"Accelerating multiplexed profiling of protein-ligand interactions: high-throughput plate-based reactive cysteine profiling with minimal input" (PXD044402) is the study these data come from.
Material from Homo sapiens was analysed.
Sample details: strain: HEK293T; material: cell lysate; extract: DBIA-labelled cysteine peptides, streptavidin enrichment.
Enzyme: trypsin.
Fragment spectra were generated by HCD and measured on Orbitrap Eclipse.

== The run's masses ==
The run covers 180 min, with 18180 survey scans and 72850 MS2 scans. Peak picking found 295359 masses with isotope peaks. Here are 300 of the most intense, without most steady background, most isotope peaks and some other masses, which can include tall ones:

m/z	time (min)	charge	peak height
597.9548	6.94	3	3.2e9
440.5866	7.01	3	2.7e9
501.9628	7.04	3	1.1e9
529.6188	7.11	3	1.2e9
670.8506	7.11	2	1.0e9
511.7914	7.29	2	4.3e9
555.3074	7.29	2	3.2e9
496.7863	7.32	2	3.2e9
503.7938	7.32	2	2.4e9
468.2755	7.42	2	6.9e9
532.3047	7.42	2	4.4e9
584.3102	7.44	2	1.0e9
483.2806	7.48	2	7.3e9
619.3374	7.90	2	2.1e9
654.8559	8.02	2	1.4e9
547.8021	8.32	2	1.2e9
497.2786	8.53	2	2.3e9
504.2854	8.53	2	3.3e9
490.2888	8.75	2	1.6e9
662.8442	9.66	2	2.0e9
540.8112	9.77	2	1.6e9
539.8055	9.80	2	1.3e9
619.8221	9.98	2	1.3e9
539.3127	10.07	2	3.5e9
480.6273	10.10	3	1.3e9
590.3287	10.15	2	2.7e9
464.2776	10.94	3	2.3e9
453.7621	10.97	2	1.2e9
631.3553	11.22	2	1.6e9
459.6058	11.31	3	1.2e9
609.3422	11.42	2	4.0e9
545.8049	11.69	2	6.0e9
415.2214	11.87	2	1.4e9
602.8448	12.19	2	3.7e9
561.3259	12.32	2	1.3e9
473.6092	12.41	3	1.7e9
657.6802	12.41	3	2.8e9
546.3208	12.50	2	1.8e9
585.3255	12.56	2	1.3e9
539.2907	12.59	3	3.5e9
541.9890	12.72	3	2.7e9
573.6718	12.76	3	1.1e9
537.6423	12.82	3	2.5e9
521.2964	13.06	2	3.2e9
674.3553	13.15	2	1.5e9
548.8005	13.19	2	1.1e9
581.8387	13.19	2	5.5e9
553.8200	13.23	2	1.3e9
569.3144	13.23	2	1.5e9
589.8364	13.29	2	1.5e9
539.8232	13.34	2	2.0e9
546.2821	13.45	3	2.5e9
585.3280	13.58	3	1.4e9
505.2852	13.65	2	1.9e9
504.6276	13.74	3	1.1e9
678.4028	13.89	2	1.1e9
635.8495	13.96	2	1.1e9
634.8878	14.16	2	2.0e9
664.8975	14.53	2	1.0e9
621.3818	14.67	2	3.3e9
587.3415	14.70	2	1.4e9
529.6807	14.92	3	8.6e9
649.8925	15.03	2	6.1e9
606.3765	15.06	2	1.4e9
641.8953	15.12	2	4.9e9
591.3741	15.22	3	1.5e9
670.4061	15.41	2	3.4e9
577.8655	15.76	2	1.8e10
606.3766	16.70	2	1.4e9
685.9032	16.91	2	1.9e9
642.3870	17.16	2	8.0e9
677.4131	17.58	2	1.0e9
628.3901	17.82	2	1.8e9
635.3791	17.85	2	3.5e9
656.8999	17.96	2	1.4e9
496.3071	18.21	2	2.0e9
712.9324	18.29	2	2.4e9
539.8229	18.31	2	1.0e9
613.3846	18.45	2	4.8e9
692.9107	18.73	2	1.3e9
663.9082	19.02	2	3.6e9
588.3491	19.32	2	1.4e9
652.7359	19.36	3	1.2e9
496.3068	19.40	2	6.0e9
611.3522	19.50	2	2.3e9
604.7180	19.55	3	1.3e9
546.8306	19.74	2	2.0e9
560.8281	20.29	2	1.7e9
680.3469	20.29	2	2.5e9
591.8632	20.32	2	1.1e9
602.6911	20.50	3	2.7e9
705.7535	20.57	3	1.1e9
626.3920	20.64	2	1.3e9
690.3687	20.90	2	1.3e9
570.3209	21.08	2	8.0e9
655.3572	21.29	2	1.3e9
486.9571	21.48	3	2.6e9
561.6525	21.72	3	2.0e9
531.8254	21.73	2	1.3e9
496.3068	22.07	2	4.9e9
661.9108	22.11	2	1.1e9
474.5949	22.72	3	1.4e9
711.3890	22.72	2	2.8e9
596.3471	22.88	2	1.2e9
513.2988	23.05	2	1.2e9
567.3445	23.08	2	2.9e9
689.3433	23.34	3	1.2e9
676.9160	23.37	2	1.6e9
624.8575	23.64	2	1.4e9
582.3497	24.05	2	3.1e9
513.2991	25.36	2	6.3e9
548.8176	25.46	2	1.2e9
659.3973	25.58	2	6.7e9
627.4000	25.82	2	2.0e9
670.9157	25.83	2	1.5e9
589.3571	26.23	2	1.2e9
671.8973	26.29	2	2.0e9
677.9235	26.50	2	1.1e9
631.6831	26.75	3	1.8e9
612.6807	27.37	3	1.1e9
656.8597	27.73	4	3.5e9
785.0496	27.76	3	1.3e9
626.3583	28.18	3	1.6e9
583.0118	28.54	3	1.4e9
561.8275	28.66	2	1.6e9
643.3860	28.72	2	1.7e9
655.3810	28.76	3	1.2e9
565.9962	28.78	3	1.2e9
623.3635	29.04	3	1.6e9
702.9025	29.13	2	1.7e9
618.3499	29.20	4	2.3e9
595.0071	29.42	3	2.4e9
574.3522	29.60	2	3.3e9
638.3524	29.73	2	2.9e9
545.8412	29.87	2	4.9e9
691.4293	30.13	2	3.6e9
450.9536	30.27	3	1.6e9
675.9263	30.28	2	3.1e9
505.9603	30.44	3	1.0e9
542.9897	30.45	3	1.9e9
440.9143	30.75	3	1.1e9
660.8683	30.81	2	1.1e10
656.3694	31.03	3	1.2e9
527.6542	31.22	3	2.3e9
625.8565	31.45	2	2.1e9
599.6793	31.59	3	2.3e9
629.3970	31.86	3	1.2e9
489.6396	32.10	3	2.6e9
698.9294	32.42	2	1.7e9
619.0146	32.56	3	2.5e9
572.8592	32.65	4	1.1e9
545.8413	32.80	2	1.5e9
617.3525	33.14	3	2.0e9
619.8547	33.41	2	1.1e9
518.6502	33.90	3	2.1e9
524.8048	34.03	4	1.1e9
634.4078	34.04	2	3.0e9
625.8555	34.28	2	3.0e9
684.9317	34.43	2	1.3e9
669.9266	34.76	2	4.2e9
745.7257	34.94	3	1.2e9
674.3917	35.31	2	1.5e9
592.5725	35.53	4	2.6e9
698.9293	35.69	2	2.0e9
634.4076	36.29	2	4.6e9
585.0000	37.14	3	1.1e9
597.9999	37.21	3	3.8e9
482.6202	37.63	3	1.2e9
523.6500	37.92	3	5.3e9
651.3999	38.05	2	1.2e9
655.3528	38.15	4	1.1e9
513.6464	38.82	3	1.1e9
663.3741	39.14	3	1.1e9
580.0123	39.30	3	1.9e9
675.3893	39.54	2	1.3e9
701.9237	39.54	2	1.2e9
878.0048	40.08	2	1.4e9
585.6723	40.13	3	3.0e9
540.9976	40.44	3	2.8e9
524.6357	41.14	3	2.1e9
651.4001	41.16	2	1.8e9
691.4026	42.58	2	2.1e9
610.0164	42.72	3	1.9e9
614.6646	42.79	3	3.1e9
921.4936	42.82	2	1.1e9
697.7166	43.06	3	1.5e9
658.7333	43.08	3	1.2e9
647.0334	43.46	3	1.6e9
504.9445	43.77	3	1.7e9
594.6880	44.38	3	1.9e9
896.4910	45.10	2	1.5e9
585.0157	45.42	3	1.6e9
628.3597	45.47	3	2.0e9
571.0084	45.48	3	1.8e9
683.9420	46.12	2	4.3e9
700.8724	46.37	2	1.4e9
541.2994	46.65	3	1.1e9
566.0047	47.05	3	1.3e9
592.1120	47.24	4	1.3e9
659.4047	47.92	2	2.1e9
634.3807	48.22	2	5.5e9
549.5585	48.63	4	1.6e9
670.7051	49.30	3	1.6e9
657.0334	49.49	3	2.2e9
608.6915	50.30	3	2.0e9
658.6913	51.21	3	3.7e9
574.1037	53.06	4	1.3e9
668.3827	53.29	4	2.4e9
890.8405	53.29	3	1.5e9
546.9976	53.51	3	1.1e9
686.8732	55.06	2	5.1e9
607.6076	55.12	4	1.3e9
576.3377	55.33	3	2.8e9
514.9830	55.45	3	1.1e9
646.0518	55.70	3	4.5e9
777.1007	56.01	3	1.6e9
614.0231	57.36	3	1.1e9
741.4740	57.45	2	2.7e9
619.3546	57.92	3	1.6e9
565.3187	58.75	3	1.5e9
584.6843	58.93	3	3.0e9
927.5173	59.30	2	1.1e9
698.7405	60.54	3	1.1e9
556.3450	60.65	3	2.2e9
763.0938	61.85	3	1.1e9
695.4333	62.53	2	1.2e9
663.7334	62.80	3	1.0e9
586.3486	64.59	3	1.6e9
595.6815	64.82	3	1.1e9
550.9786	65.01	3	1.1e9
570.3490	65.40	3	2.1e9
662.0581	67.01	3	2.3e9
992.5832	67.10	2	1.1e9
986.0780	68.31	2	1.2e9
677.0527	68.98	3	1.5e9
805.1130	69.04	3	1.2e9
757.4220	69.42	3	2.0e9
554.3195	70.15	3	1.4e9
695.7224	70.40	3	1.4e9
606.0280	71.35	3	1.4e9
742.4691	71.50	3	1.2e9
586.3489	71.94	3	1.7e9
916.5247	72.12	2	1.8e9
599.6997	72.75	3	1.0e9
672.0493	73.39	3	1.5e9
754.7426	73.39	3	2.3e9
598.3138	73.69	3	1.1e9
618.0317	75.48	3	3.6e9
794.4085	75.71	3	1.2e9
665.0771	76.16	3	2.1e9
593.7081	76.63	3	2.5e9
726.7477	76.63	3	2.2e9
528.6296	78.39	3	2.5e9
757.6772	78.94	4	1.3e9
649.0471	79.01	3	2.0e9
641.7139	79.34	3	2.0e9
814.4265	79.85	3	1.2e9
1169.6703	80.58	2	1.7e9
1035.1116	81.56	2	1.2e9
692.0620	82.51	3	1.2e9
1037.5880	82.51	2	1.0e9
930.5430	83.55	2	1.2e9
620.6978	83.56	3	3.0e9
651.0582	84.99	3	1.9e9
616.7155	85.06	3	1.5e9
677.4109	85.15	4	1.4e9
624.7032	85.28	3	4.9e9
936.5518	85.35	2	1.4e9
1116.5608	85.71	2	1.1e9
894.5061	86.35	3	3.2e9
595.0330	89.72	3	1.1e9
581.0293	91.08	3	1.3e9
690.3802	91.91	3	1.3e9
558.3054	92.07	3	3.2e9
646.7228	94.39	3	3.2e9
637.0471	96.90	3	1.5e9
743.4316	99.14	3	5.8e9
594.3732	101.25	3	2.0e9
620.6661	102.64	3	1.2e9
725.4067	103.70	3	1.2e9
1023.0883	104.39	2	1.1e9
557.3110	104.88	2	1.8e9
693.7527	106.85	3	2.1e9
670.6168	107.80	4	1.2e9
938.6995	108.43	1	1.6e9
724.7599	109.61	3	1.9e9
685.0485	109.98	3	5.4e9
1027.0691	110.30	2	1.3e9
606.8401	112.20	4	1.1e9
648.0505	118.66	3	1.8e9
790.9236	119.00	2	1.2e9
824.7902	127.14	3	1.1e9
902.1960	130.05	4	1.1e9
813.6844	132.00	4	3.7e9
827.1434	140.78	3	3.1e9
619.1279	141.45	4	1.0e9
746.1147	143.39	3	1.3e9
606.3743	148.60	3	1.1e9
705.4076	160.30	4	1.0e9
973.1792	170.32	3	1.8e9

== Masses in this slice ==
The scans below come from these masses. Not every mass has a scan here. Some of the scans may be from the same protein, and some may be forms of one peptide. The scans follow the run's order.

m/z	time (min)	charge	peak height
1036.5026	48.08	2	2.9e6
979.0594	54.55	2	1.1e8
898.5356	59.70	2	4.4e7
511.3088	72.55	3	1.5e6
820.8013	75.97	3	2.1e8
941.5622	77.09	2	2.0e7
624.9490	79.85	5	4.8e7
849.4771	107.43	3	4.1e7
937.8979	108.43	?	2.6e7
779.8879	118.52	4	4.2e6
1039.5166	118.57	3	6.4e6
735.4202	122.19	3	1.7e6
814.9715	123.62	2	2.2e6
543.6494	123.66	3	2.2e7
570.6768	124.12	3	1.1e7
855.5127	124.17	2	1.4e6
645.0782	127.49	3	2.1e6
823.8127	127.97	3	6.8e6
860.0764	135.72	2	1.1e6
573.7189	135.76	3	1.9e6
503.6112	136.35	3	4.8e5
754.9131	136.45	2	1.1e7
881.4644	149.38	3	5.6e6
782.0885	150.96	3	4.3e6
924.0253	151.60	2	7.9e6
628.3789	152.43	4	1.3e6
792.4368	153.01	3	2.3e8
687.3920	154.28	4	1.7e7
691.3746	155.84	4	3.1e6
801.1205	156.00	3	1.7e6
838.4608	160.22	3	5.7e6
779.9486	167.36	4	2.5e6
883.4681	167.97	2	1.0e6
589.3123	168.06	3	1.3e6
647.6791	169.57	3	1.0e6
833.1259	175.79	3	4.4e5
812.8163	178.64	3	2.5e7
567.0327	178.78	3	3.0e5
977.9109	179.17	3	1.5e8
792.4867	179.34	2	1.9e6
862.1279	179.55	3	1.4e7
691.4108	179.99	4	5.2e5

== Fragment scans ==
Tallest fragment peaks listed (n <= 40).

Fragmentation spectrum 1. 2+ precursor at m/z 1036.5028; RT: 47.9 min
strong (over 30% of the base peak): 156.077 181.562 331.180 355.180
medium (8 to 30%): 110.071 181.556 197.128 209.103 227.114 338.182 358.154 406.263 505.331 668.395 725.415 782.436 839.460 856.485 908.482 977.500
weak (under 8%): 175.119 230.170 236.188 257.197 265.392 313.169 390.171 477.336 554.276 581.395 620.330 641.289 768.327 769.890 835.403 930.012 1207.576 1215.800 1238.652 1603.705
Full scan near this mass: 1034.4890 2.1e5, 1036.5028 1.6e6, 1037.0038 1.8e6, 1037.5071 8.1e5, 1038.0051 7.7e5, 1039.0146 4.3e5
Matched peaks: no assignments
Putative peptide: unknown

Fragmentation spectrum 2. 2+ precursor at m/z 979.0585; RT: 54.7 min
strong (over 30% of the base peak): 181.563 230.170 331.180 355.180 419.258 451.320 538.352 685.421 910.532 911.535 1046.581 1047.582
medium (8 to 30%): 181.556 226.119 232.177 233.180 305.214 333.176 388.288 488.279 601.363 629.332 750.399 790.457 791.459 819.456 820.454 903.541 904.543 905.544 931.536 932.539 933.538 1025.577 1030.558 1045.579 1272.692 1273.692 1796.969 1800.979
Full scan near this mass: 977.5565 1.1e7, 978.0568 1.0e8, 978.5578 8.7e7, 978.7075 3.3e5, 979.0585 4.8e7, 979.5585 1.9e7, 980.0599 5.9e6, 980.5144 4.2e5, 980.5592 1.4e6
Matched peaks:
451.32: y1
538.35: y2
685.42: y3
910.53: y5
820.45: b4
933.54: b5
1047.58: b6
1272.69: b8
1030.56: b6-17
305.21: intact tag
1273.69: b8 13C
Putative peptide: IK[TMTpro]NC[Carbamidomethyl]LNPQFSK[TMTpro]
Estimated probability: 0.90
Protein: Copine-3 (CPNE3, O75131)

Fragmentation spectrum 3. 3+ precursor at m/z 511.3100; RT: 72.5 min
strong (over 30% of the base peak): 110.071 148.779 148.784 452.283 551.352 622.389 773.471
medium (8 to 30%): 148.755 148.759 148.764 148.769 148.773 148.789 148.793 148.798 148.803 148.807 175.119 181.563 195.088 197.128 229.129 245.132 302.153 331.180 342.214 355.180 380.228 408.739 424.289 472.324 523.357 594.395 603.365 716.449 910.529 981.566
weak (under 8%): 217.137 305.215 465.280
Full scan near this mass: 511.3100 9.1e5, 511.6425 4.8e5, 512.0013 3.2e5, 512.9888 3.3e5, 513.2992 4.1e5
Matched peaks:
175.12: y1
472.32: y4
603.37: y5
716.45: y6
773.47: y7
910.53: y8
981.57: y9
452.28: b1
551.35: b2
622.39: b3
380.23: b4^2
408.74: b5^2
465.28: b6^2
229.13: y2-17
342.21: y3-17
424.29: a1
523.36: a2
594.40: a3
195.09: internal-HG
217.14: internal-LM-28
245.13: internal-LM
302.15: internal-GLM
110.07: immonium H
305.22: intact tag
Putative peptide: [TMTpro]-FVAHGLMILAR
Estimated probability: 0.99
Protein: DNA topoisomerase 3-alpha (TOP3A, Q13472)

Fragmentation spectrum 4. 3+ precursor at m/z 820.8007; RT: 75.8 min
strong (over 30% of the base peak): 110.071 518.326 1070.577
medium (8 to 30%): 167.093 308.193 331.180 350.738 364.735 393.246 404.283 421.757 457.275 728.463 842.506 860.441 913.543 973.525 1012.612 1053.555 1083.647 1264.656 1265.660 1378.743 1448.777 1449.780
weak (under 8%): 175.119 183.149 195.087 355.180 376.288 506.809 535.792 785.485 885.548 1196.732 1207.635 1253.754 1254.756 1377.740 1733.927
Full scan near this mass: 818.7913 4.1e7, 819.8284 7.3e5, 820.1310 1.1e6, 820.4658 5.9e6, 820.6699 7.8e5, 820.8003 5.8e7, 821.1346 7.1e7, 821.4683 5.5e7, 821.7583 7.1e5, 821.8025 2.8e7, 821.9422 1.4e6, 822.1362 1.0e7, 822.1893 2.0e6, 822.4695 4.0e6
Matched peaks:
175.12: y1
913.54: b5
457.28: b5^2
1012.61: b6
506.81: b6^2
885.55: a5
Putative peptide: GK[TMTpro]LFYVPQRPYM[Oxidation]TLGTLR
Estimated probability: 0.45
Competing matches: [TMTpro]-PVINGYRNK[TMTpro]STFSVNR (prob. 0.20)
More than one peptide fits the precursor and some of the fragments.
Protein: ATP-binding cassette sub-family D member 3 (ABCD3, P28288), if the peptide is right

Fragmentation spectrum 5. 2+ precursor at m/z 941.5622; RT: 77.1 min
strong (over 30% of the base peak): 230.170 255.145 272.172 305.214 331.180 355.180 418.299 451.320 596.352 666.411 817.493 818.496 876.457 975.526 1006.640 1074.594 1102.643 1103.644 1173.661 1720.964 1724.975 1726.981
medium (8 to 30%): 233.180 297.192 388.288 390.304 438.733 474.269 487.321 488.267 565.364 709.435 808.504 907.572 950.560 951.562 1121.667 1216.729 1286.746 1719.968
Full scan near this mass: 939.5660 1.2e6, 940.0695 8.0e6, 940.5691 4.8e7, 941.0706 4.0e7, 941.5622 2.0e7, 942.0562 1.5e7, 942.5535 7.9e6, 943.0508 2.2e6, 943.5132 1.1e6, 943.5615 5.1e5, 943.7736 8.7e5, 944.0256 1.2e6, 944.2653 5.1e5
Matched peaks:
451.32: y1
666.41: y4
1006.64: y8
418.30: b1
1103.64: b8
1216.73: b9
818.50: y6-18
1286.75: b10-17
390.30: a1
305.21: intact tag
Putative peptide: [TMTpro]-LNMRGGLGLSGAK[TMTpro]
Estimated probability: 0.65
Protein: Cytochrome b-c1 complex subunit 2, mitochondrial (UQCRC2, P22695), if the peptide is right

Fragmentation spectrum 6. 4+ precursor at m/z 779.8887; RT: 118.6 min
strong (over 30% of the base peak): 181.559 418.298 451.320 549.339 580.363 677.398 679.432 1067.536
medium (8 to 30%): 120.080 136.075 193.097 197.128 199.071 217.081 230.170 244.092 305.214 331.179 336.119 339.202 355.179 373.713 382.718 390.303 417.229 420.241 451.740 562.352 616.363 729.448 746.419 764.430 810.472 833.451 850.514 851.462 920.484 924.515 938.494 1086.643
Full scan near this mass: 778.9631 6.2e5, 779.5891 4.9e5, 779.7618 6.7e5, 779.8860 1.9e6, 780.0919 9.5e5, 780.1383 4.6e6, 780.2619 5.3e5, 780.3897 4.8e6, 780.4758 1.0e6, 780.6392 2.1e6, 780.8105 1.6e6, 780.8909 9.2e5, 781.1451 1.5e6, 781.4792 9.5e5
Matched peaks:
451.32: y1
580.36: y2
679.43: y3
810.47: y4
924.52: y5
418.30: b1
549.34: b2
677.40: b3
764.43: b4
851.46: b5
938.49: b6
1067.54: b7
562.35: y2-18
746.42: b4-18
833.45: b5-18
920.48: b6-18
390.30: a1
199.07: internal-SE-18
217.08: internal-SE
244.09: internal-AGD
336.12: internal-GYD
120.08: immonium F
136.08: immonium Y
305.21: intact tag
Putative peptide: [TMTpro]-IMQSSSEVGYDAMAGDFVNMVEK[TMTpro]
Estimated probability: 0.99
Protein: 60 kDa heat shock protein, mitochondrial (HSPD1, P10809)

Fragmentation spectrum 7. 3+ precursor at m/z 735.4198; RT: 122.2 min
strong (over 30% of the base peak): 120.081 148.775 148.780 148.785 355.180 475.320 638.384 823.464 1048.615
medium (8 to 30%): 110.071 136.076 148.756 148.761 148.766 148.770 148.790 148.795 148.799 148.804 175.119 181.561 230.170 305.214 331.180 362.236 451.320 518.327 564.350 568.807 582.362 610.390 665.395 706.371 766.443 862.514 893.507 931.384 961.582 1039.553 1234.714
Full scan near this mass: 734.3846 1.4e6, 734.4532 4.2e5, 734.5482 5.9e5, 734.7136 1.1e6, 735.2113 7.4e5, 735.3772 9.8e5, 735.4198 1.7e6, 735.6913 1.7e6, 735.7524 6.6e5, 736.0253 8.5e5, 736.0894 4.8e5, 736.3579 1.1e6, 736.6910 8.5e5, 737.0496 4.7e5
Matched peaks:
175.12: y1
564.35: y4
862.51: y7
961.58: y8
1048.62: y9
1234.71: y11
362.24: b1
475.32: b2
638.38: b3
766.44: b4
823.46: b5
1039.55: b7-18
610.39: a3
120.08: immonium F
136.08: immonium Y
305.21: intact tag
Putative peptide: [TMTpro]-GLYQGFSVSVQGIIIYR
Estimated probability: 0.99
Protein: ADP/ATP translocase 3 (SLC25A6, P12236)

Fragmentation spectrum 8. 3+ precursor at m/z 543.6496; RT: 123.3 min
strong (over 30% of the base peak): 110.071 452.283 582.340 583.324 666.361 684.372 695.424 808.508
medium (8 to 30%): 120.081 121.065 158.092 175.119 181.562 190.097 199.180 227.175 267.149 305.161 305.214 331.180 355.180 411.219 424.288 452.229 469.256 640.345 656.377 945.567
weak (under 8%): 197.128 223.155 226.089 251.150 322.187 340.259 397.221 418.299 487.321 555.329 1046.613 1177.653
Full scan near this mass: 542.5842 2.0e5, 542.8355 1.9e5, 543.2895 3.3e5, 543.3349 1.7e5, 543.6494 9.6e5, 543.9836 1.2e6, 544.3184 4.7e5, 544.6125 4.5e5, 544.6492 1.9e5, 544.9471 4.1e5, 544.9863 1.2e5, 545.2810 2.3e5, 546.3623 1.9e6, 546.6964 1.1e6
Matched peaks:
175.12: y1
322.19: y2
469.26: y3
582.34: y4
695.42: y5
808.51: y6
945.57: y7
1046.61: y8
1177.65: y9
452.28: b1
583.32: b2
684.37: b3
411.22: b4^2
158.09: y1-17
305.16: y2-17
452.23: y3-17
666.36: b3-18
424.29: a1
555.33: a2
656.38: a3
199.18: internal-LI-28
223.16: internal-HL-28
227.18: internal-LI
251.15: internal-HL
340.26: internal-LIL
110.07: immonium H
120.08: immonium F
305.21: intact tag
Putative peptide: [TMTpro]-FMTHLILFFR
Estimated probability: 0.99
Protein: Nuclear pore complex protein Nup107 (NUP107, P57740)

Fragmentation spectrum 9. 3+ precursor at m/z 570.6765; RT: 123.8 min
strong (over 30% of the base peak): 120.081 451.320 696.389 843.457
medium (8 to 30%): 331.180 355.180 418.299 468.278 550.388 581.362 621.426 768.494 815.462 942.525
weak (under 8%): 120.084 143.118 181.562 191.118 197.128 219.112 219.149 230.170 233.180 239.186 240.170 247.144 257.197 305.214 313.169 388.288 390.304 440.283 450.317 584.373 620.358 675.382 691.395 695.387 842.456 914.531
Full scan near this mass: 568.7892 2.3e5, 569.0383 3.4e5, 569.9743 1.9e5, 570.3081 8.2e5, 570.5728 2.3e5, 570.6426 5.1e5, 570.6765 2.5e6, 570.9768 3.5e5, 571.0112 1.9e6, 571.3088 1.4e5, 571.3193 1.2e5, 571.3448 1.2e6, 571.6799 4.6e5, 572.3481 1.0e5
Matched peaks:
451.32: y1
550.39: y2
621.43: y3
768.49: y4
468.28: b1
581.36: b2
696.39: b3
843.46: b4
942.53: b5
440.28: a1
815.46: a4
914.53: a5
191.12: internal-FA-28
219.11: internal-FA
219.15: internal-FV-28
247.14: internal-FV
120.08: immonium F
305.21: intact tag
Putative peptide: [TMTpro]-YLDFVFAVK[TMTpro]
Estimated probability: 0.99
Protein: Lysosome-associated membrane glycoprotein 2 (LAMP2, P13473)

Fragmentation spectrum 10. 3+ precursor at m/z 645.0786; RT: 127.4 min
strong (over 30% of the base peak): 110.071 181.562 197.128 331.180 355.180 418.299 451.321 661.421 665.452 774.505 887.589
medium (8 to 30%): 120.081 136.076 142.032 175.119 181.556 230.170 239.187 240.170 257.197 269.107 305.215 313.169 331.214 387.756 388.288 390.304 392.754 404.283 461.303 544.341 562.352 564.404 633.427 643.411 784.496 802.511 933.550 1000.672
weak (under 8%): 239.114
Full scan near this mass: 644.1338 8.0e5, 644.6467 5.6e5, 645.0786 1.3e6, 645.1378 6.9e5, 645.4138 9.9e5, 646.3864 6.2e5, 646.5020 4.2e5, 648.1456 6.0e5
Matched peaks:
451.32: y1
564.40: y2
665.45: y3
802.51: y4
933.55: y5
404.28: b1
461.30: b2
562.35: b3
661.42: b4
774.51: b5
887.59: b6
1000.67: b7
784.50: y4-18
392.75: y4-18^2
544.34: b3-18
643.41: b4-18
633.43: a4
239.11: internal-HT
269.11: internal-MH
110.07: immonium H
305.22: intact tag
Putative peptide: [TMTpro]-VGTVLLIMHTLK[TMTpro]
Estimated probability: 0.99
Protein: Lipopolysaccharide-responsive and beige-like anchor protein (LRBA, P50851)

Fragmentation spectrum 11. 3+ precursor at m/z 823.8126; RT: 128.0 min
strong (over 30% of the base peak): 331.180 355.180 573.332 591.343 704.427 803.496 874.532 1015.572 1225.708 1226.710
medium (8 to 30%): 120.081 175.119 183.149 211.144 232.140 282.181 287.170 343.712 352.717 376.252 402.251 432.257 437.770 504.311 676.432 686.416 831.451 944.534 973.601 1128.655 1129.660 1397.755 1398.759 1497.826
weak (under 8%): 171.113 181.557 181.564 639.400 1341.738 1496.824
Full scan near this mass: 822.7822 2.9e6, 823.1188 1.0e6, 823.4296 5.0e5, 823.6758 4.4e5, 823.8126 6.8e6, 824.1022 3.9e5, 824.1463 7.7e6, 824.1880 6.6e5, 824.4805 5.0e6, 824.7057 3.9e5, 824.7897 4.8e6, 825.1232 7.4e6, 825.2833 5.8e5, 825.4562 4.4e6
Matched peaks:
175.12: y1
573.33: y5
287.17: y5^2
686.42: y6
343.71: y6^2
376.25: b1
Putative peptide: [TMTpro]-AVDSLVPIGRGQRELIIGDR at M+1
Estimated probability: 0.25
Competing matches: [TMTpro]-GSALHFEVFRVALRPRPGR (prob. 0.15); [TMTpro]-AVDSLVPIGRGQ[Deamidated]RELIIGDR (prob. 0.05)
Protein: ATP synthase F(1) complex subunit alpha, mitochondrial (ATP5F1A, P25705), if the peptide is right

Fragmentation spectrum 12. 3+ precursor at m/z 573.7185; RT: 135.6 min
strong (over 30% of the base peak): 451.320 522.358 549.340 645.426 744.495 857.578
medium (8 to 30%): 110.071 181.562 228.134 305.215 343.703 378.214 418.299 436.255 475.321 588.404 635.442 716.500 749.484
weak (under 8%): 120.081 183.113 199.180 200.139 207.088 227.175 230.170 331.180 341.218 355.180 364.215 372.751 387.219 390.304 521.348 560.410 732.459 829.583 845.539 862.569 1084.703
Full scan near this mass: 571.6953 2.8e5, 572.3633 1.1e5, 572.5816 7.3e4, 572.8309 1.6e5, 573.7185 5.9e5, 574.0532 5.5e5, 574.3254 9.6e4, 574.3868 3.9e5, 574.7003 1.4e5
Matched peaks:
451.32: y1
522.36: y2
635.44: y3
749.48: y4
862.57: y5
418.30: b1
475.32: b2
588.40: b3
645.43: b4
744.50: b5
857.58: b6
1084.70: b8
732.46: y4-17
845.54: y5-17
390.30: a1
560.41: a3
716.50: a5
829.58: a6
199.18: internal-IL-28
200.14: internal-LN-28
227.18: internal-IL
228.13: internal-LN
341.22: internal-ILN
305.22: intact tag
Putative peptide: [TMTpro]-IGLGVILNLAK[TMTpro]
Estimated probability: 0.99
Protein: NAD(+) hydrolase SARM1 (SARM1, Q6SZW1)

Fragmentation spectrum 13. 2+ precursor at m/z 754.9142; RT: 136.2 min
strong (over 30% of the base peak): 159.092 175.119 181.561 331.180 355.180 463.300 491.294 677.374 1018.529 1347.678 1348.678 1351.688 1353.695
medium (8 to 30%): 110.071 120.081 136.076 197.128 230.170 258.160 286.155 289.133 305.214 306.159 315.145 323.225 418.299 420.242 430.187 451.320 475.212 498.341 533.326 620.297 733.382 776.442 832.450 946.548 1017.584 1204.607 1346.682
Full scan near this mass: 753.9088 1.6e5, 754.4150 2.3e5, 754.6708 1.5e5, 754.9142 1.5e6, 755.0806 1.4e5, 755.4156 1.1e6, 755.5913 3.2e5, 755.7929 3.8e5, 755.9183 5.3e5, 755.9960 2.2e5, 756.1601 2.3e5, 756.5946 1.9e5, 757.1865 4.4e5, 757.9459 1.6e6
Matched peaks:
175.12: y1
306.16: y2
620.30: y5
733.38: y6
832.45: y7
1018.53: y8
491.29: b1
677.37: b2
776.44: b3
946.55: b5
1017.58: b6
289.13: y2-17
475.21: y3-17
463.30: a1
315.15: internal-GAW
159.09: immonium W
305.21: intact tag
Putative peptide: [TMTpro]-WWVLGAWMR
Estimated probability: 0.99
Protein: Mitochondrial import inner membrane translocase subunit Tim29 (TIMM29, Q9BSF4)

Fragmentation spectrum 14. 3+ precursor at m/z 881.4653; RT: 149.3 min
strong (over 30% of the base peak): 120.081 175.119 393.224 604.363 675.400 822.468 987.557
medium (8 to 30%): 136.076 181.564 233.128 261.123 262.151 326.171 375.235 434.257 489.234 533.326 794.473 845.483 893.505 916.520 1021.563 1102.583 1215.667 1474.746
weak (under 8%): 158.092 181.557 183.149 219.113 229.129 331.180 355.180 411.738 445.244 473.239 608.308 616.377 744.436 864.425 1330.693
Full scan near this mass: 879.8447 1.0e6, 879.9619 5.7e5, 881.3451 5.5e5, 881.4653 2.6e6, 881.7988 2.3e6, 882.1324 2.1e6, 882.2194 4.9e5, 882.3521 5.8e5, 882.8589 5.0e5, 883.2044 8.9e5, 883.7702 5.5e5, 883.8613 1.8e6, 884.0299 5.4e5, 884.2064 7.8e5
Matched peaks:
175.12: y1
262.15: y2
375.24: y3
616.38: y5
744.44: y6
845.48: y7
916.52: y8
987.56: y9
1102.58: y10
1215.67: y11
1330.69: y12
1474.75: y14
434.26: b1
533.33: b2
604.36: b3
675.40: b4
822.47: b5
893.51: b6
1021.56: b7
158.09: y1-17
794.47: a5
219.11: internal-AF
120.08: immonium F
Putative peptide: [TMTpro]-EVAAFAQFGSDLDAATQQLLSR
Estimated probability: 0.99
Protein: ATP synthase F(1) complex subunit alpha, mitochondrial (ATP5F1A, P25705)

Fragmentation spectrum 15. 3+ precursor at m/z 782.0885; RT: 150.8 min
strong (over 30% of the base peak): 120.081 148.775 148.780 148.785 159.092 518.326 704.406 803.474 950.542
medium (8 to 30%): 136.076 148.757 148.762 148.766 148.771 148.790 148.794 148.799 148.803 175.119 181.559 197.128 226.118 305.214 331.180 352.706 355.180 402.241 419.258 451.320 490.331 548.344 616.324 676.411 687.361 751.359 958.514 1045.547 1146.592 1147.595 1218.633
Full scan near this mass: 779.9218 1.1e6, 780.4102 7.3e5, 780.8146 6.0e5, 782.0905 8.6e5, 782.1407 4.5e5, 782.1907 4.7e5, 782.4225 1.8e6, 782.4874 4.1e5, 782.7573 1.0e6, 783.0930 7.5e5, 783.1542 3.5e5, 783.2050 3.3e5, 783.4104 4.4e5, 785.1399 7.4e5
Matched peaks:
175.12: y1
751.36: y7
419.26: b1
518.33: b2
704.41: b3
803.47: b4
950.54: b5
616.32: y6-64
687.36: y7-64
958.51: y10-64
1045.55: y11-64
1146.59: y12-64
490.33: a2
676.41: a3
120.08: immonium F
159.09: immonium W
305.21: intact tag
1147.60: y12-64 13C
Putative peptide: [TMTpro]-NVWVFLATSGTLAGIM[Oxidation]GMR
Estimated probability: 0.55
Competing matches: [TMTpro]-NVWVFLATSGTLAGIMGM[Oxidation]R (prob. 0.30)
The doubt is over which residue is modified.
Protein: Transmembrane protein 14C (TMEM14C, Q9P0S9)

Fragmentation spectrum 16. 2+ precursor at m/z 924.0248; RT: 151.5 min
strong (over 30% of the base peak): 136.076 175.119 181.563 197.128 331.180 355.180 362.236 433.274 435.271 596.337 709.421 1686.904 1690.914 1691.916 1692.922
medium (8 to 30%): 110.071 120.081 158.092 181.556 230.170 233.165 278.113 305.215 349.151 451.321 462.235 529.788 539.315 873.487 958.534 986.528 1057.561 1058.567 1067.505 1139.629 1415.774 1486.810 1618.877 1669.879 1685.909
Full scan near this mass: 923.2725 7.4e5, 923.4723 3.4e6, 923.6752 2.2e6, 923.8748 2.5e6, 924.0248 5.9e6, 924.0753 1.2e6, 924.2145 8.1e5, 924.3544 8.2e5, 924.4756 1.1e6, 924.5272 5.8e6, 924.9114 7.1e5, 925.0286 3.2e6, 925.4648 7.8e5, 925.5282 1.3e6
Matched peaks:
175.12: y1
435.27: y3
362.24: b1
433.27: b2
596.34: b3
709.42: b4
986.53: b6
1057.56: b7
158.09: y1-17
958.53: y8-17
349.15: internal-YNA
462.24: internal-IYNA
120.08: immonium F
136.08: immonium Y
305.22: intact tag
1058.57: b7 13C
Putative peptide: [TMTpro]-GAYIYNALIEFIR
Estimated probability: 0.99
Protein: Threonine--tRNA ligase 1, cytoplasmic (TARS1, P26639)

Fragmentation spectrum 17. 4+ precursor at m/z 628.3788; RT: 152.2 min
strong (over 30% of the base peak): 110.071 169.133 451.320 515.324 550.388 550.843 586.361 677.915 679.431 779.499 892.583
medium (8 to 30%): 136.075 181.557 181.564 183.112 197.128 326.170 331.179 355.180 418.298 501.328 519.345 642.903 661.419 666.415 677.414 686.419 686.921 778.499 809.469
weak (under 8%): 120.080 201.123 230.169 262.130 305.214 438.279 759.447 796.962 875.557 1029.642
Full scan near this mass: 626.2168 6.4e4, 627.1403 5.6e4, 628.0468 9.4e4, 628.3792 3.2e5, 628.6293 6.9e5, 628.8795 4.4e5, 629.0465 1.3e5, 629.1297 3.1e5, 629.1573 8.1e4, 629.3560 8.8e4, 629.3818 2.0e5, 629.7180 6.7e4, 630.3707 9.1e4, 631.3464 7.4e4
Matched peaks:
451.32: y1
550.39: y2
679.43: y3
778.50: y4
875.56: y5
438.28: y5^2
418.30: b1
519.35: b2
666.42: b3
779.50: b4
892.58: b5
1029.64: b6
515.32: b6^2
550.84: b7^2
586.36: b8^2
642.90: b9^2
686.42: b10^2
661.42: y3-18
677.41: b10-18^2
809.47: b12-18^2
169.13: internal-PV-28
183.11: internal-LS-18
197.13: internal-PV
201.12: internal-LS
326.17: internal-PVE
110.07: immonium H
120.08: immonium F
136.08: immonium Y
305.21: intact tag
677.92: b10-18^2 13C
686.92: b10^2 13C
Putative peptide: [TMTpro]-LTFLLHAALSYTPVEVK[TMTpro]
Estimated probability: 0.99
Protein: Protein Njmu-R1 (C17orf75, Q9HAS0)

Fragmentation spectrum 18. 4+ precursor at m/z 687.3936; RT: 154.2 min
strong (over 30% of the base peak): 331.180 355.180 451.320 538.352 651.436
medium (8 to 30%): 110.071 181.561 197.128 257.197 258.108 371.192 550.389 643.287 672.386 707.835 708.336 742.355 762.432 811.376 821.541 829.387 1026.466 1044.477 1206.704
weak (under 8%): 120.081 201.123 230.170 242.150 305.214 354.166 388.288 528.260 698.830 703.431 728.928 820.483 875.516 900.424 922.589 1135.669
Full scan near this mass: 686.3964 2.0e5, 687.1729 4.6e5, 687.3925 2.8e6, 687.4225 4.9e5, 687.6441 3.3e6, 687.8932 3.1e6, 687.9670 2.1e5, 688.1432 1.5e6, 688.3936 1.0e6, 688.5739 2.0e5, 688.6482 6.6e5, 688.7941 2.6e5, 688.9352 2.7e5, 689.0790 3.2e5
Matched peaks:
451.32: y1
550.39: y2
762.43: b4
875.52: b5
1135.67: b7
1206.70: b8
672.39: b9^2
728.93: b10^2
258.11: internal-GAE
371.19: internal-LQE
110.07: immonium H
120.08: immonium F
305.21: intact tag
Putative peptide: [TMTpro]-SLQELFLAHILSPWGAEVK[TMTpro]
Estimated probability: 0.85
Protein: Poly [ADP-ribose] polymerase 1 (PARP1, P09874)

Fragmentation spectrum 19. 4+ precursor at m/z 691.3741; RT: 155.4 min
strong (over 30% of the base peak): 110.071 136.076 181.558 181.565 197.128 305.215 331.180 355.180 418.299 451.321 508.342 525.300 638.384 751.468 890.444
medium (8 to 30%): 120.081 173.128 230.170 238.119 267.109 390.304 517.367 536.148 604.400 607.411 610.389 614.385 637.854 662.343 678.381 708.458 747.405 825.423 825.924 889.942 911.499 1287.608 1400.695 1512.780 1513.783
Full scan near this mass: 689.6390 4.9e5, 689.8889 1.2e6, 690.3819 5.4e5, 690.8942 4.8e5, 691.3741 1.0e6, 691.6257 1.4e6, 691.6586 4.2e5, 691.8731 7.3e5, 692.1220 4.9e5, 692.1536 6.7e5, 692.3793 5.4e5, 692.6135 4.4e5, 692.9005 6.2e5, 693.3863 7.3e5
Matched peaks:
451.32: y1
508.34: y2
607.41: y3
708.46: y4
525.30: b2
638.38: b3
751.47: b4
911.50: b5
1512.78: b10
825.42: b11^2
889.94: b12^2
610.39: a3
267.11: internal-HE
536.15: internal-C[Carbamidomethyl]MED
110.07: immonium H
136.08: immonium Y
305.22: intact tag
825.92: b11^2 13C
890.44: b12^2 13C
1513.78: b10 13C
Putative peptide: [TMTpro]-YGIIC[Carbamidomethyl]MEDLIHEIYTVGK[TMTpro]
Estimated probability: 0.99
Protein: Large ribosomal subunit protein uL30 (RPL7, P18124)

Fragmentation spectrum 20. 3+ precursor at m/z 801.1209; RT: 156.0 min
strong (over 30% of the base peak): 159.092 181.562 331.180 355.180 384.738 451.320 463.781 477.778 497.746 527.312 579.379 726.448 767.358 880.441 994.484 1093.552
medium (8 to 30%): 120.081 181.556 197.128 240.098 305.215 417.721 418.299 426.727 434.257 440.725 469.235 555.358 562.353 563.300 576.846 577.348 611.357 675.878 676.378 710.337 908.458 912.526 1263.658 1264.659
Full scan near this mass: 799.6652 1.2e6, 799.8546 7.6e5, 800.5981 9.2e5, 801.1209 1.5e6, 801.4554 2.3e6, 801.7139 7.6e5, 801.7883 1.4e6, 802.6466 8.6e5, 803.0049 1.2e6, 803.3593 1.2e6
Matched peaks:
451.32: y1
579.38: y2
726.45: y3
912.53: y4
434.26: b1
563.30: b2
710.34: b3
767.36: b4
880.44: b5
994.48: b7
1093.55: b8
1263.66: b10
562.35: y2-17
120.08: immonium F
159.09: immonium W
305.22: intact tag
1264.66: b10 13C
Putative peptide: [TMTpro]-EEM[Oxidation]GIGGVLGLLWFQK[TMTpro]
Estimated probability: 0.99
Protein: ATP-citrate synthase (ACLY, P53396)

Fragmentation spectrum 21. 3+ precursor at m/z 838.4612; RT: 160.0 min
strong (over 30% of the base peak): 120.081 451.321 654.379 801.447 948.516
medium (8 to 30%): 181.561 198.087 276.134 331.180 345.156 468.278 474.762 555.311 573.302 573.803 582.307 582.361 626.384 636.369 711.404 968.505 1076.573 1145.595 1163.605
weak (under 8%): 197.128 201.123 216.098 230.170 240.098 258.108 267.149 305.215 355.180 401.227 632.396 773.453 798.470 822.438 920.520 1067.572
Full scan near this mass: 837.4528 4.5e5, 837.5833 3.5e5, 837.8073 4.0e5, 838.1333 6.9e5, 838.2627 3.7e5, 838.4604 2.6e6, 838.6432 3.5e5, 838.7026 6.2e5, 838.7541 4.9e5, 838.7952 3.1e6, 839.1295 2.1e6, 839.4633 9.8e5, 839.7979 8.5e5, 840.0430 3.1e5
Matched peaks:
451.32: y1
582.36: y2
711.40: y3
968.51: y5
1067.57: y6
468.28: b1
555.31: b2
654.38: b3
801.45: b4
948.52: b5
1076.57: b6
1163.61: b7
822.44: y4-17
636.37: b3-18
1145.60: b7-18
626.38: a3
773.45: a4
920.52: a5
198.09: internal-QS-18
201.12: internal-SL
216.10: internal-QS
240.10: internal-EQ-18
258.11: internal-EQ
276.13: internal-FQ
120.08: immonium F
305.22: intact tag
Putative peptide: [TMTpro]-YSVFFQSLAVVEQEMK[TMTpro]
Estimated probability: 0.99
Protein: 26S proteasome non-ATPase regulatory subunit 6 (PSMD6, Q15008)

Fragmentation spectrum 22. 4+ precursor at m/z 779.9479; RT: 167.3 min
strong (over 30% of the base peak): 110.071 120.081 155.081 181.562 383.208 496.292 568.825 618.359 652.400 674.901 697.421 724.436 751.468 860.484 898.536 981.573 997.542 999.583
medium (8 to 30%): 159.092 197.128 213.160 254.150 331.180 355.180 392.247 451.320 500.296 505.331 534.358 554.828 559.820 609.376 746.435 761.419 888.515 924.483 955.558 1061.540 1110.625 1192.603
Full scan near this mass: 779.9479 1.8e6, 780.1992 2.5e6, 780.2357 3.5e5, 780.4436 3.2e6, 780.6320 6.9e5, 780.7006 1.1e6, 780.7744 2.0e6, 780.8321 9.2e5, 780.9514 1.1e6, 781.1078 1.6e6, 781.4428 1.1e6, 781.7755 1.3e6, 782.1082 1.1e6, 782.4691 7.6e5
Matched peaks:
451.32: y1
761.42: y3
924.48: y4
1061.54: y5
392.25: b1
505.33: b2
652.40: b3
751.47: b4
898.54: b5
999.58: b6
568.83: b7^2
618.36: b8^2
674.90: b9^2
724.44: b10^2
534.36: y2-64
697.42: y3-64
860.48: y4-64
997.54: y5-64
1110.63: y6-64
981.57: b6-18
559.82: b7-18^2
197.13: internal-VP
213.16: internal-VL
383.21: internal-PVW
496.29: internal-PVWI
609.38: internal-PVWII
746.44: internal-PVWIIH
110.07: immonium H
120.08: immonium F
159.09: immonium W
Putative peptide: [TMTpro]-SIFVFTHVLVPVWIIHYYM[Oxidation]K[TMTpro]
Estimated probability: 0.99
Protein: NADH dehydrogenase [ubiquinone] 1 beta subcomplex subunit 6 (NDUFB6, O95139)

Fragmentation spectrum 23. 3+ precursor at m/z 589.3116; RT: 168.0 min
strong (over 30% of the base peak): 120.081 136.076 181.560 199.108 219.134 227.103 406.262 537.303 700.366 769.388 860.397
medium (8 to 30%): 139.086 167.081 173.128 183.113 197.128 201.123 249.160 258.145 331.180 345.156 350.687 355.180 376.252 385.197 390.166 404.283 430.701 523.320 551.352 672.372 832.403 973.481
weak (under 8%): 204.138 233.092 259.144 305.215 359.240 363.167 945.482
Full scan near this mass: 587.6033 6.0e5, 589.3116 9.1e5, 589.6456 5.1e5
Matched peaks:
219.13: y2
406.26: b1
537.30: b2
700.37: b3
860.40: b4
973.48: b5
201.12: y2-18
672.37: a3
832.40: a4
945.48: a5
258.15: internal-VSA
363.17: internal-SAFG
120.08: immonium F
136.08: immonium Y
305.22: intact tag
Putative peptide: [TMTpro]-TMYC[Carbamidomethyl]IVSAFGLSI
Estimated probability: 0.99
Protein: Dynein light chain Tctex-type 1 (DYNLT1, P63172)

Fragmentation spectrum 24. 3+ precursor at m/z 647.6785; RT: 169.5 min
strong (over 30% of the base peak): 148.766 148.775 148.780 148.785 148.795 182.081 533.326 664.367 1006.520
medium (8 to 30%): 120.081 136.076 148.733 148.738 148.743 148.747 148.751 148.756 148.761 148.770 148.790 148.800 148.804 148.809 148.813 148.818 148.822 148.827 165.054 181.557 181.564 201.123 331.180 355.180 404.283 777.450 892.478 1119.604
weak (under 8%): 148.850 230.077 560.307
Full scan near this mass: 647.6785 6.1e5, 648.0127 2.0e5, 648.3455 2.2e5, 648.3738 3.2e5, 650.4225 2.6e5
Matched peaks:
182.08: y1
404.28: b1
533.33: b2
664.37: b3
777.45: b4
892.48: b5
1006.52: b6
1119.60: b7
136.08: immonium Y
Putative peptide: [TMTpro]-VEMLDNLLDIEVAY
Estimated probability: 0.99
Protein: Poly [ADP-ribose] polymerase 1 (PARP1, P09874)

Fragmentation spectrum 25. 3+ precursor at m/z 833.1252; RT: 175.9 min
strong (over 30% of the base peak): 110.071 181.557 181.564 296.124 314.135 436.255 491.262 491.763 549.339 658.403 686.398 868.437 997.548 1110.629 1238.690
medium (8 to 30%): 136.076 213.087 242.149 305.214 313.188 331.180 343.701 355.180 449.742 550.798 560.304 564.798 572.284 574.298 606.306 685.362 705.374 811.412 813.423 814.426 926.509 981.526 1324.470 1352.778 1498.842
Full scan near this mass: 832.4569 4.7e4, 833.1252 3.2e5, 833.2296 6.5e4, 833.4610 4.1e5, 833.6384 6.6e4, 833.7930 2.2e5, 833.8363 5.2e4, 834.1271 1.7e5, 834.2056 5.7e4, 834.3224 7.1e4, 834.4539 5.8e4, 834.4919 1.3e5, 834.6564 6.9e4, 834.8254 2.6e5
Matched peaks:
572.28: y4
685.36: y5
813.42: y6
926.51: y7
997.55: y8
1110.63: y9
1238.69: y10
1498.84: y12
436.26: b1
549.34: b2
686.40: b3
343.70: b3^2
449.74: b5^2
491.26: b6-18^2
564.80: b7-18^2
658.40: a3
213.09: internal-PD
242.15: internal-IQ
296.12: internal-PDT-18
313.19: internal-QLA
314.14: internal-PDT
110.07: immonium H
136.08: immonium Y
305.21: intact tag
491.76: b6-18^2 13C
Putative peptide: [TMTpro]-MLHPDTFIQLALQLAYYR
Estimated probability: 0.99
Protein: Peroxisomal carnitine O-octanoyltransferase (CROT, Q9UKG9)

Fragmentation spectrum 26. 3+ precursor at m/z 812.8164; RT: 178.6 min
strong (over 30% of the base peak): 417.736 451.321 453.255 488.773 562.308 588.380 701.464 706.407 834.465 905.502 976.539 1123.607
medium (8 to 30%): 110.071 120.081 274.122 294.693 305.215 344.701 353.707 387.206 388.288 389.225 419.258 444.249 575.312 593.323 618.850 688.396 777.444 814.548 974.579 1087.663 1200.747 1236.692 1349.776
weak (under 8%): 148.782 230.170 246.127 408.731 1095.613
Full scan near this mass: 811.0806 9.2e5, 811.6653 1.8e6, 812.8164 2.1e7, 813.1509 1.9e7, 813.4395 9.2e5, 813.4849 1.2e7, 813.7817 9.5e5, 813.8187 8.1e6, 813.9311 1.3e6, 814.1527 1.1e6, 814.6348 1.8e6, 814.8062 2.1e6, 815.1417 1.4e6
Matched peaks:
451.32: y1
588.38: y2
294.69: y2^2
701.46: y3
814.55: y4
974.58: y5
1087.66: y6
1200.75: y7
419.26: b1
593.32: b3
706.41: b4
777.44: b5
834.47: b6
905.50: b7
976.54: b8
1123.61: b9
1236.69: b10
1349.78: b11
575.31: b3-18
688.40: b4-18
1095.61: a9
246.13: internal-LC[Carbamidomethyl]-28
274.12: internal-LC[Carbamidomethyl]
387.21: internal-LLC[Carbamidomethyl]
110.07: immonium H
120.08: immonium F
305.22: intact tag
Putative peptide: [TMTpro]-NSSLAGAAFLLLC[Carbamidomethyl]LLHK[TMTpro]
Estimated probability: 0.99
Protein: ATP-binding cassette sub-family D member 3 (ABCD3, P28288)

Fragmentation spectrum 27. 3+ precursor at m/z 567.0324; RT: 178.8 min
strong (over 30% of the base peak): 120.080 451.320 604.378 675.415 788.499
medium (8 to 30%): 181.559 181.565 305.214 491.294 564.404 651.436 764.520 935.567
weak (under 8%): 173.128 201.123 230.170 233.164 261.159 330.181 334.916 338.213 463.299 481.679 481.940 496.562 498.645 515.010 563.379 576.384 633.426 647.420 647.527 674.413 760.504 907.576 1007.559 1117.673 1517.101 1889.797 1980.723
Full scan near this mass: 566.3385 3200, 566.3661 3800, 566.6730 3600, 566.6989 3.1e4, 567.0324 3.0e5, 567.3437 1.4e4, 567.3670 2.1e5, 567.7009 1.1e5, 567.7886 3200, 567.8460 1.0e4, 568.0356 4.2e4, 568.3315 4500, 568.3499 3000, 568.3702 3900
Matched peaks:
451.32: y1
564.40: y2
651.44: y3
764.52: y4
491.29: b1
604.38: b2
675.42: b3
788.50: b4
935.57: b5
633.43: y3-18
1117.67: b7-18
463.30: a1
576.38: a2
647.42: a3
760.50: a4
907.58: a5
173.13: internal-LS-28
201.12: internal-LS
233.16: internal-LF-28
261.16: internal-LF
120.08: immonium F
305.21: intact tag
Putative peptide: [TMTpro]-WLALFLSLK[TMTpro]
Estimated probability: 0.99
Protein: Chromatin-remodeling ATPase INO80 (INO80, Q9ULG1)

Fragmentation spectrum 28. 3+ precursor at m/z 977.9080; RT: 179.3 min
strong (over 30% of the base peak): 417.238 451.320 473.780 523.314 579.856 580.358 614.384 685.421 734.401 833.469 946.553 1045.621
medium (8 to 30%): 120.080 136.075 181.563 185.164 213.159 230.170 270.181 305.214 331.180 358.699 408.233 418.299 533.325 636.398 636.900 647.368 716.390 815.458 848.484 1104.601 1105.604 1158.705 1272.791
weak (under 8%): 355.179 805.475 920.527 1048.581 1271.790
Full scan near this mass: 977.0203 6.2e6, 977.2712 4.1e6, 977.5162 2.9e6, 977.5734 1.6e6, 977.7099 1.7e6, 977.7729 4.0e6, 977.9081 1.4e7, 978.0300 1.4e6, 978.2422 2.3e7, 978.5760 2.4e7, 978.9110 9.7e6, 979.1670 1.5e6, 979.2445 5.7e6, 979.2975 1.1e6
Matched peaks:
451.32: y1
614.38: y2
685.42: y3
848.48: y4
1104.60: y8
418.30: b1
533.33: b2
647.37: b3
734.40: b4
833.47: b5
946.55: b6
1045.62: b7
1158.71: b8
1271.79: b9
716.39: b4-18
815.46: b5-18
805.48: a5
185.16: internal-VL-28
213.16: internal-VL
270.18: internal-IVG
136.08: immonium Y
305.21: intact tag
1105.60: y8 13C
1272.79: b9 13C
Putative peptide: [TMTpro]-IDNSVLVLIVGLSTVGAGAYAYK[TMTpro]
Estimated probability: 0.99
Protein: Apoptosis-inducing factor 1, mitochondrial (AIFM1, O95831)

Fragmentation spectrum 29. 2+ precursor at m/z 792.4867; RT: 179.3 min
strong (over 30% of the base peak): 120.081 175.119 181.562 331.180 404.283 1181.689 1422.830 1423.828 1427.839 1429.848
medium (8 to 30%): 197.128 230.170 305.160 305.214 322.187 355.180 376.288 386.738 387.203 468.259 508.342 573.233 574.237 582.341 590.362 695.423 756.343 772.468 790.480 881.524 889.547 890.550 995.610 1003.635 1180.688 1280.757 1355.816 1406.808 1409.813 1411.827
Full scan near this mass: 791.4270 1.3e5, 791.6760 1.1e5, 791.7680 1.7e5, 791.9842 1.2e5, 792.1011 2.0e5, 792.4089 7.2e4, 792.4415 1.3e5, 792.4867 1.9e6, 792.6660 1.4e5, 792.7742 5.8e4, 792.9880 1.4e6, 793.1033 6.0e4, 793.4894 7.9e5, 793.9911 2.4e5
Matched peaks:
175.12: y1
322.19: y2
582.34: y4
695.42: y5
881.52: y7
1180.69: y9
404.28: b1
590.36: b2
790.48: b4
889.55: b5
305.16: y2-17
772.47: b4-18
376.29: a1
387.20: internal-WLS
120.08: immonium F
305.21: intact tag
890.55: b5 13C
Putative peptide: [TMTpro]-VWLSVLFIFR
Estimated probability: 0.50
Competing matches: [TMTpro]-VWLSVIFIFR (prob. 0.50)
The sequence fits with Ile and with Leu.
Protein: Gap junction alpha-1 protein (GJA1, P17302) (or a close relative)

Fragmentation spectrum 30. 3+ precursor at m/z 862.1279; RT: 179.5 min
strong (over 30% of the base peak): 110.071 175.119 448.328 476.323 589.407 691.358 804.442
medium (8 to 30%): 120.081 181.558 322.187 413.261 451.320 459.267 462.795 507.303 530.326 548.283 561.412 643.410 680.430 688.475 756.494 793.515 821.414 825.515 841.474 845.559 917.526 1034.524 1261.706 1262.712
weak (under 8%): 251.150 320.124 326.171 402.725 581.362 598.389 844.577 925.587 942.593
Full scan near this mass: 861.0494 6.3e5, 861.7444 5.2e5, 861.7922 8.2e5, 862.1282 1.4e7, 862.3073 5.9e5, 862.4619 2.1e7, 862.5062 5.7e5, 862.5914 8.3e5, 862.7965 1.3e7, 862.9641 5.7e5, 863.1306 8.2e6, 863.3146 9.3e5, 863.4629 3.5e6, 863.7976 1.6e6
Matched peaks:
175.12: y1
322.19: y2
548.28: y4
821.41: y7
1034.52: y9
691.36: b4
804.44: b5
917.53: b6
120.08: immonium F
Putative peptide: [TMTpro]-GDVDILMEFLLNVTTAPEFR
Estimated probability: 0.90
Protein: Cytochrome b-c1 complex subunit 2, mitochondrial (UQCRC2, P22695)

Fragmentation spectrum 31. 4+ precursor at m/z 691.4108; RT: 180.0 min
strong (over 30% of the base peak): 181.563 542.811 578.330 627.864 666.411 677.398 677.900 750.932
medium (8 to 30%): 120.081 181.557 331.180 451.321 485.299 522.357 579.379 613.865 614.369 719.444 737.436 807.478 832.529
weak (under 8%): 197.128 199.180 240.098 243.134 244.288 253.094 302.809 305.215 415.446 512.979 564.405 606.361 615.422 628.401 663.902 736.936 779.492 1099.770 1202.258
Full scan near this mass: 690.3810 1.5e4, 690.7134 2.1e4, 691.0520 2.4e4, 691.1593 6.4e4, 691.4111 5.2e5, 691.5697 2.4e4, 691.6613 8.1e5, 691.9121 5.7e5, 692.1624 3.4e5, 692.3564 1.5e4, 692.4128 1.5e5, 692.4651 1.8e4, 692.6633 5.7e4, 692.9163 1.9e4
Matched peaks:
451.32: y1
522.36: y2
579.38: y3
666.41: y4
779.49: y5
606.36: b3
719.44: b4
832.53: b5
485.30: b6^2
542.81: b7^2
578.33: b8^2
627.86: b9^2
677.40: b10^2
750.93: b11^2
807.48: b12^2
243.13: internal-IE
253.09: internal-HD
120.08: immonium F
305.22: intact tag
677.90: b10^2 13C
Putative peptide: [TMTpro]-MLGILHDAVVFLIEQLSGAK[TMTpro]
Estimated probability: 0.99
Protein: Histone-lysine N-methyltransferase 2A (KMT2A, Q03164)

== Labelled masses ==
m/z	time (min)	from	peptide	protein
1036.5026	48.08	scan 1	unlabelled	-
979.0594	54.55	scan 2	IK[TMTpro]NC[Carbamidomethyl]LNPQFSK[TMTpro]	CPNE3
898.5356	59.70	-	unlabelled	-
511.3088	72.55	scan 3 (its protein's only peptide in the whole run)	[TMTpro]-FVAHGLMILAR	TOP3A (rests on one peptide)
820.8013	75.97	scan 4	GK[TMTpro]LFYVPQRPYM[Oxidation]TLGTLR (only a guess)	ABCD3, if the peptide is right
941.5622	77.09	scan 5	[TMTpro]-LNMRGGLGLSGAK[TMTpro] (uncertain)	UQCRC2, if the peptide is right
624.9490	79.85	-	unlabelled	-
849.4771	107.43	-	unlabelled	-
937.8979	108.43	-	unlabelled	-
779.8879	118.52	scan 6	[TMTpro]-IMQSSSEVGYDAMAGDFVNMVEK[TMTpro]	HSPD1
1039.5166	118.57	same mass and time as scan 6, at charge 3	[TMTpro]-IMQSSSEVGYDAMAGDFVNMVEK[TMTpro]	HSPD1
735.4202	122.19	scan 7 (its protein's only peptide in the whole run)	[TMTpro]-GLYQGFSVSVQGIIIYR	SLC25A6 (rests on one peptide)
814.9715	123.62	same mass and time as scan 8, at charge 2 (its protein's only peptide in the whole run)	[TMTpro]-FMTHLILFFR	NUP107 (rests on one peptide)
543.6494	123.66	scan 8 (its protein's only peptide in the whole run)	[TMTpro]-FMTHLILFFR	NUP107 (rests on one peptide)
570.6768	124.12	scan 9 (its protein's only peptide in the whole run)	[TMTpro]-YLDFVFAVK[TMTpro]	LAMP2 (rests on one peptide)
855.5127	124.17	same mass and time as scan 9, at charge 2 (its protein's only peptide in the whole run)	[TMTpro]-YLDFVFAVK[TMTpro]	LAMP2 (rests on one peptide)
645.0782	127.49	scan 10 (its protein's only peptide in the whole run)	[TMTpro]-VGTVLLIMHTLK[TMTpro]	LRBA (rests on one peptide)
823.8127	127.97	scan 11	[TMTpro]-AVDSLVPIGRGQRELIIGDR at M+1 (only a guess)	ATP5F1A, if the peptide is right
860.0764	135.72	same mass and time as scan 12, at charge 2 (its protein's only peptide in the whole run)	[TMTpro]-IGLGVILNLAK[TMTpro]	SARM1 (rests on one peptide)
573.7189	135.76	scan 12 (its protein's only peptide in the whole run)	[TMTpro]-IGLGVILNLAK[TMTpro]	SARM1 (rests on one peptide)
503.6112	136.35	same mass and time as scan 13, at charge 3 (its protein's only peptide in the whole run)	[TMTpro]-WWVLGAWMR	TIMM29 (rests on one peptide)
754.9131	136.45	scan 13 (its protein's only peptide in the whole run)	[TMTpro]-WWVLGAWMR	TIMM29 (rests on one peptide)
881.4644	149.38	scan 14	[TMTpro]-EVAAFAQFGSDLDAATQQLLSR	ATP5F1A
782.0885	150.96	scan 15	[TMTpro]-NVWVFLATSGTLAGIM[Oxidation]GMR (site uncertain)	TMEM14C
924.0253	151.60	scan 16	[TMTpro]-GAYIYNALIEFIR	TARS1
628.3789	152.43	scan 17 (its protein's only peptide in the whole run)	[TMTpro]-LTFLLHAALSYTPVEVK[TMTpro]	C17orf75 (rests on one peptide)
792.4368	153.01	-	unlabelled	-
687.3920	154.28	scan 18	[TMTpro]-SLQELFLAHILSPWGAEVK[TMTpro]	PARP1
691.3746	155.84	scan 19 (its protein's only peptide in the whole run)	[TMTpro]-YGIIC[Carbamidomethyl]MEDLIHEIYTVGK[TMTpro]	RPL7 (rests on one peptide)
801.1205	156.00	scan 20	[TMTpro]-EEM[Oxidation]GIGGVLGLLWFQK[TMTpro]	ACLY
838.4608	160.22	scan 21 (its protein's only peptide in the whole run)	[TMTpro]-YSVFFQSLAVVEQEMK[TMTpro]	PSMD6 (rests on one peptide)
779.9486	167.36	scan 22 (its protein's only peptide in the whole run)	[TMTpro]-SIFVFTHVLVPVWIIHYYM[Oxidation]K[TMTpro]	NDUFB6 (rests on one peptide)
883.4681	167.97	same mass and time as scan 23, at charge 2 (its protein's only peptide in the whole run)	[TMTpro]-TMYC[Carbamidomethyl]IVSAFGLSI	DYNLT1 (rests on one peptide)
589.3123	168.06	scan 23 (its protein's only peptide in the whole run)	[TMTpro]-TMYC[Carbamidomethyl]IVSAFGLSI	DYNLT1 (rests on one peptide)
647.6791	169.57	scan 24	[TMTpro]-VEMLDNLLDIEVAY	PARP1
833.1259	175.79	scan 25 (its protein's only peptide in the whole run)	[TMTpro]-MLHPDTFIQLALQLAYYR	CROT (rests on one peptide)
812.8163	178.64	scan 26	[TMTpro]-NSSLAGAAFLLLC[Carbamidomethyl]LLHK[TMTpro]	ABCD3
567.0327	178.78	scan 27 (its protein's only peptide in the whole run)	[TMTpro]-WLALFLSLK[TMTpro]	INO80 (rests on one peptide)
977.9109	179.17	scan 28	[TMTpro]-IDNSVLVLIVGLSTVGAGAYAYK[TMTpro]	AIFM1
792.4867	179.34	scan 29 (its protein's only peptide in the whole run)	[TMTpro]-VWLSVLFIFR (I or L uncertain)	GJA1 (or a close relative) (rests on one peptide)
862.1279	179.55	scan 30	[TMTpro]-GDVDILMEFLLNVTTAPEFR	UQCRC2
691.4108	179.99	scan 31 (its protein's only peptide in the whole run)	[TMTpro]-MLGILHDAVVFLIEQLSGAK[TMTpro]	KMT2A (rests on one peptide)

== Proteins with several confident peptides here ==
- Scans 18 and 24: 2 peptides of Poly [ADP-ribose] polymerase 1 (PARP1, P09874). These scans cover residues 468-486 and 762-775 of its 1014 residues.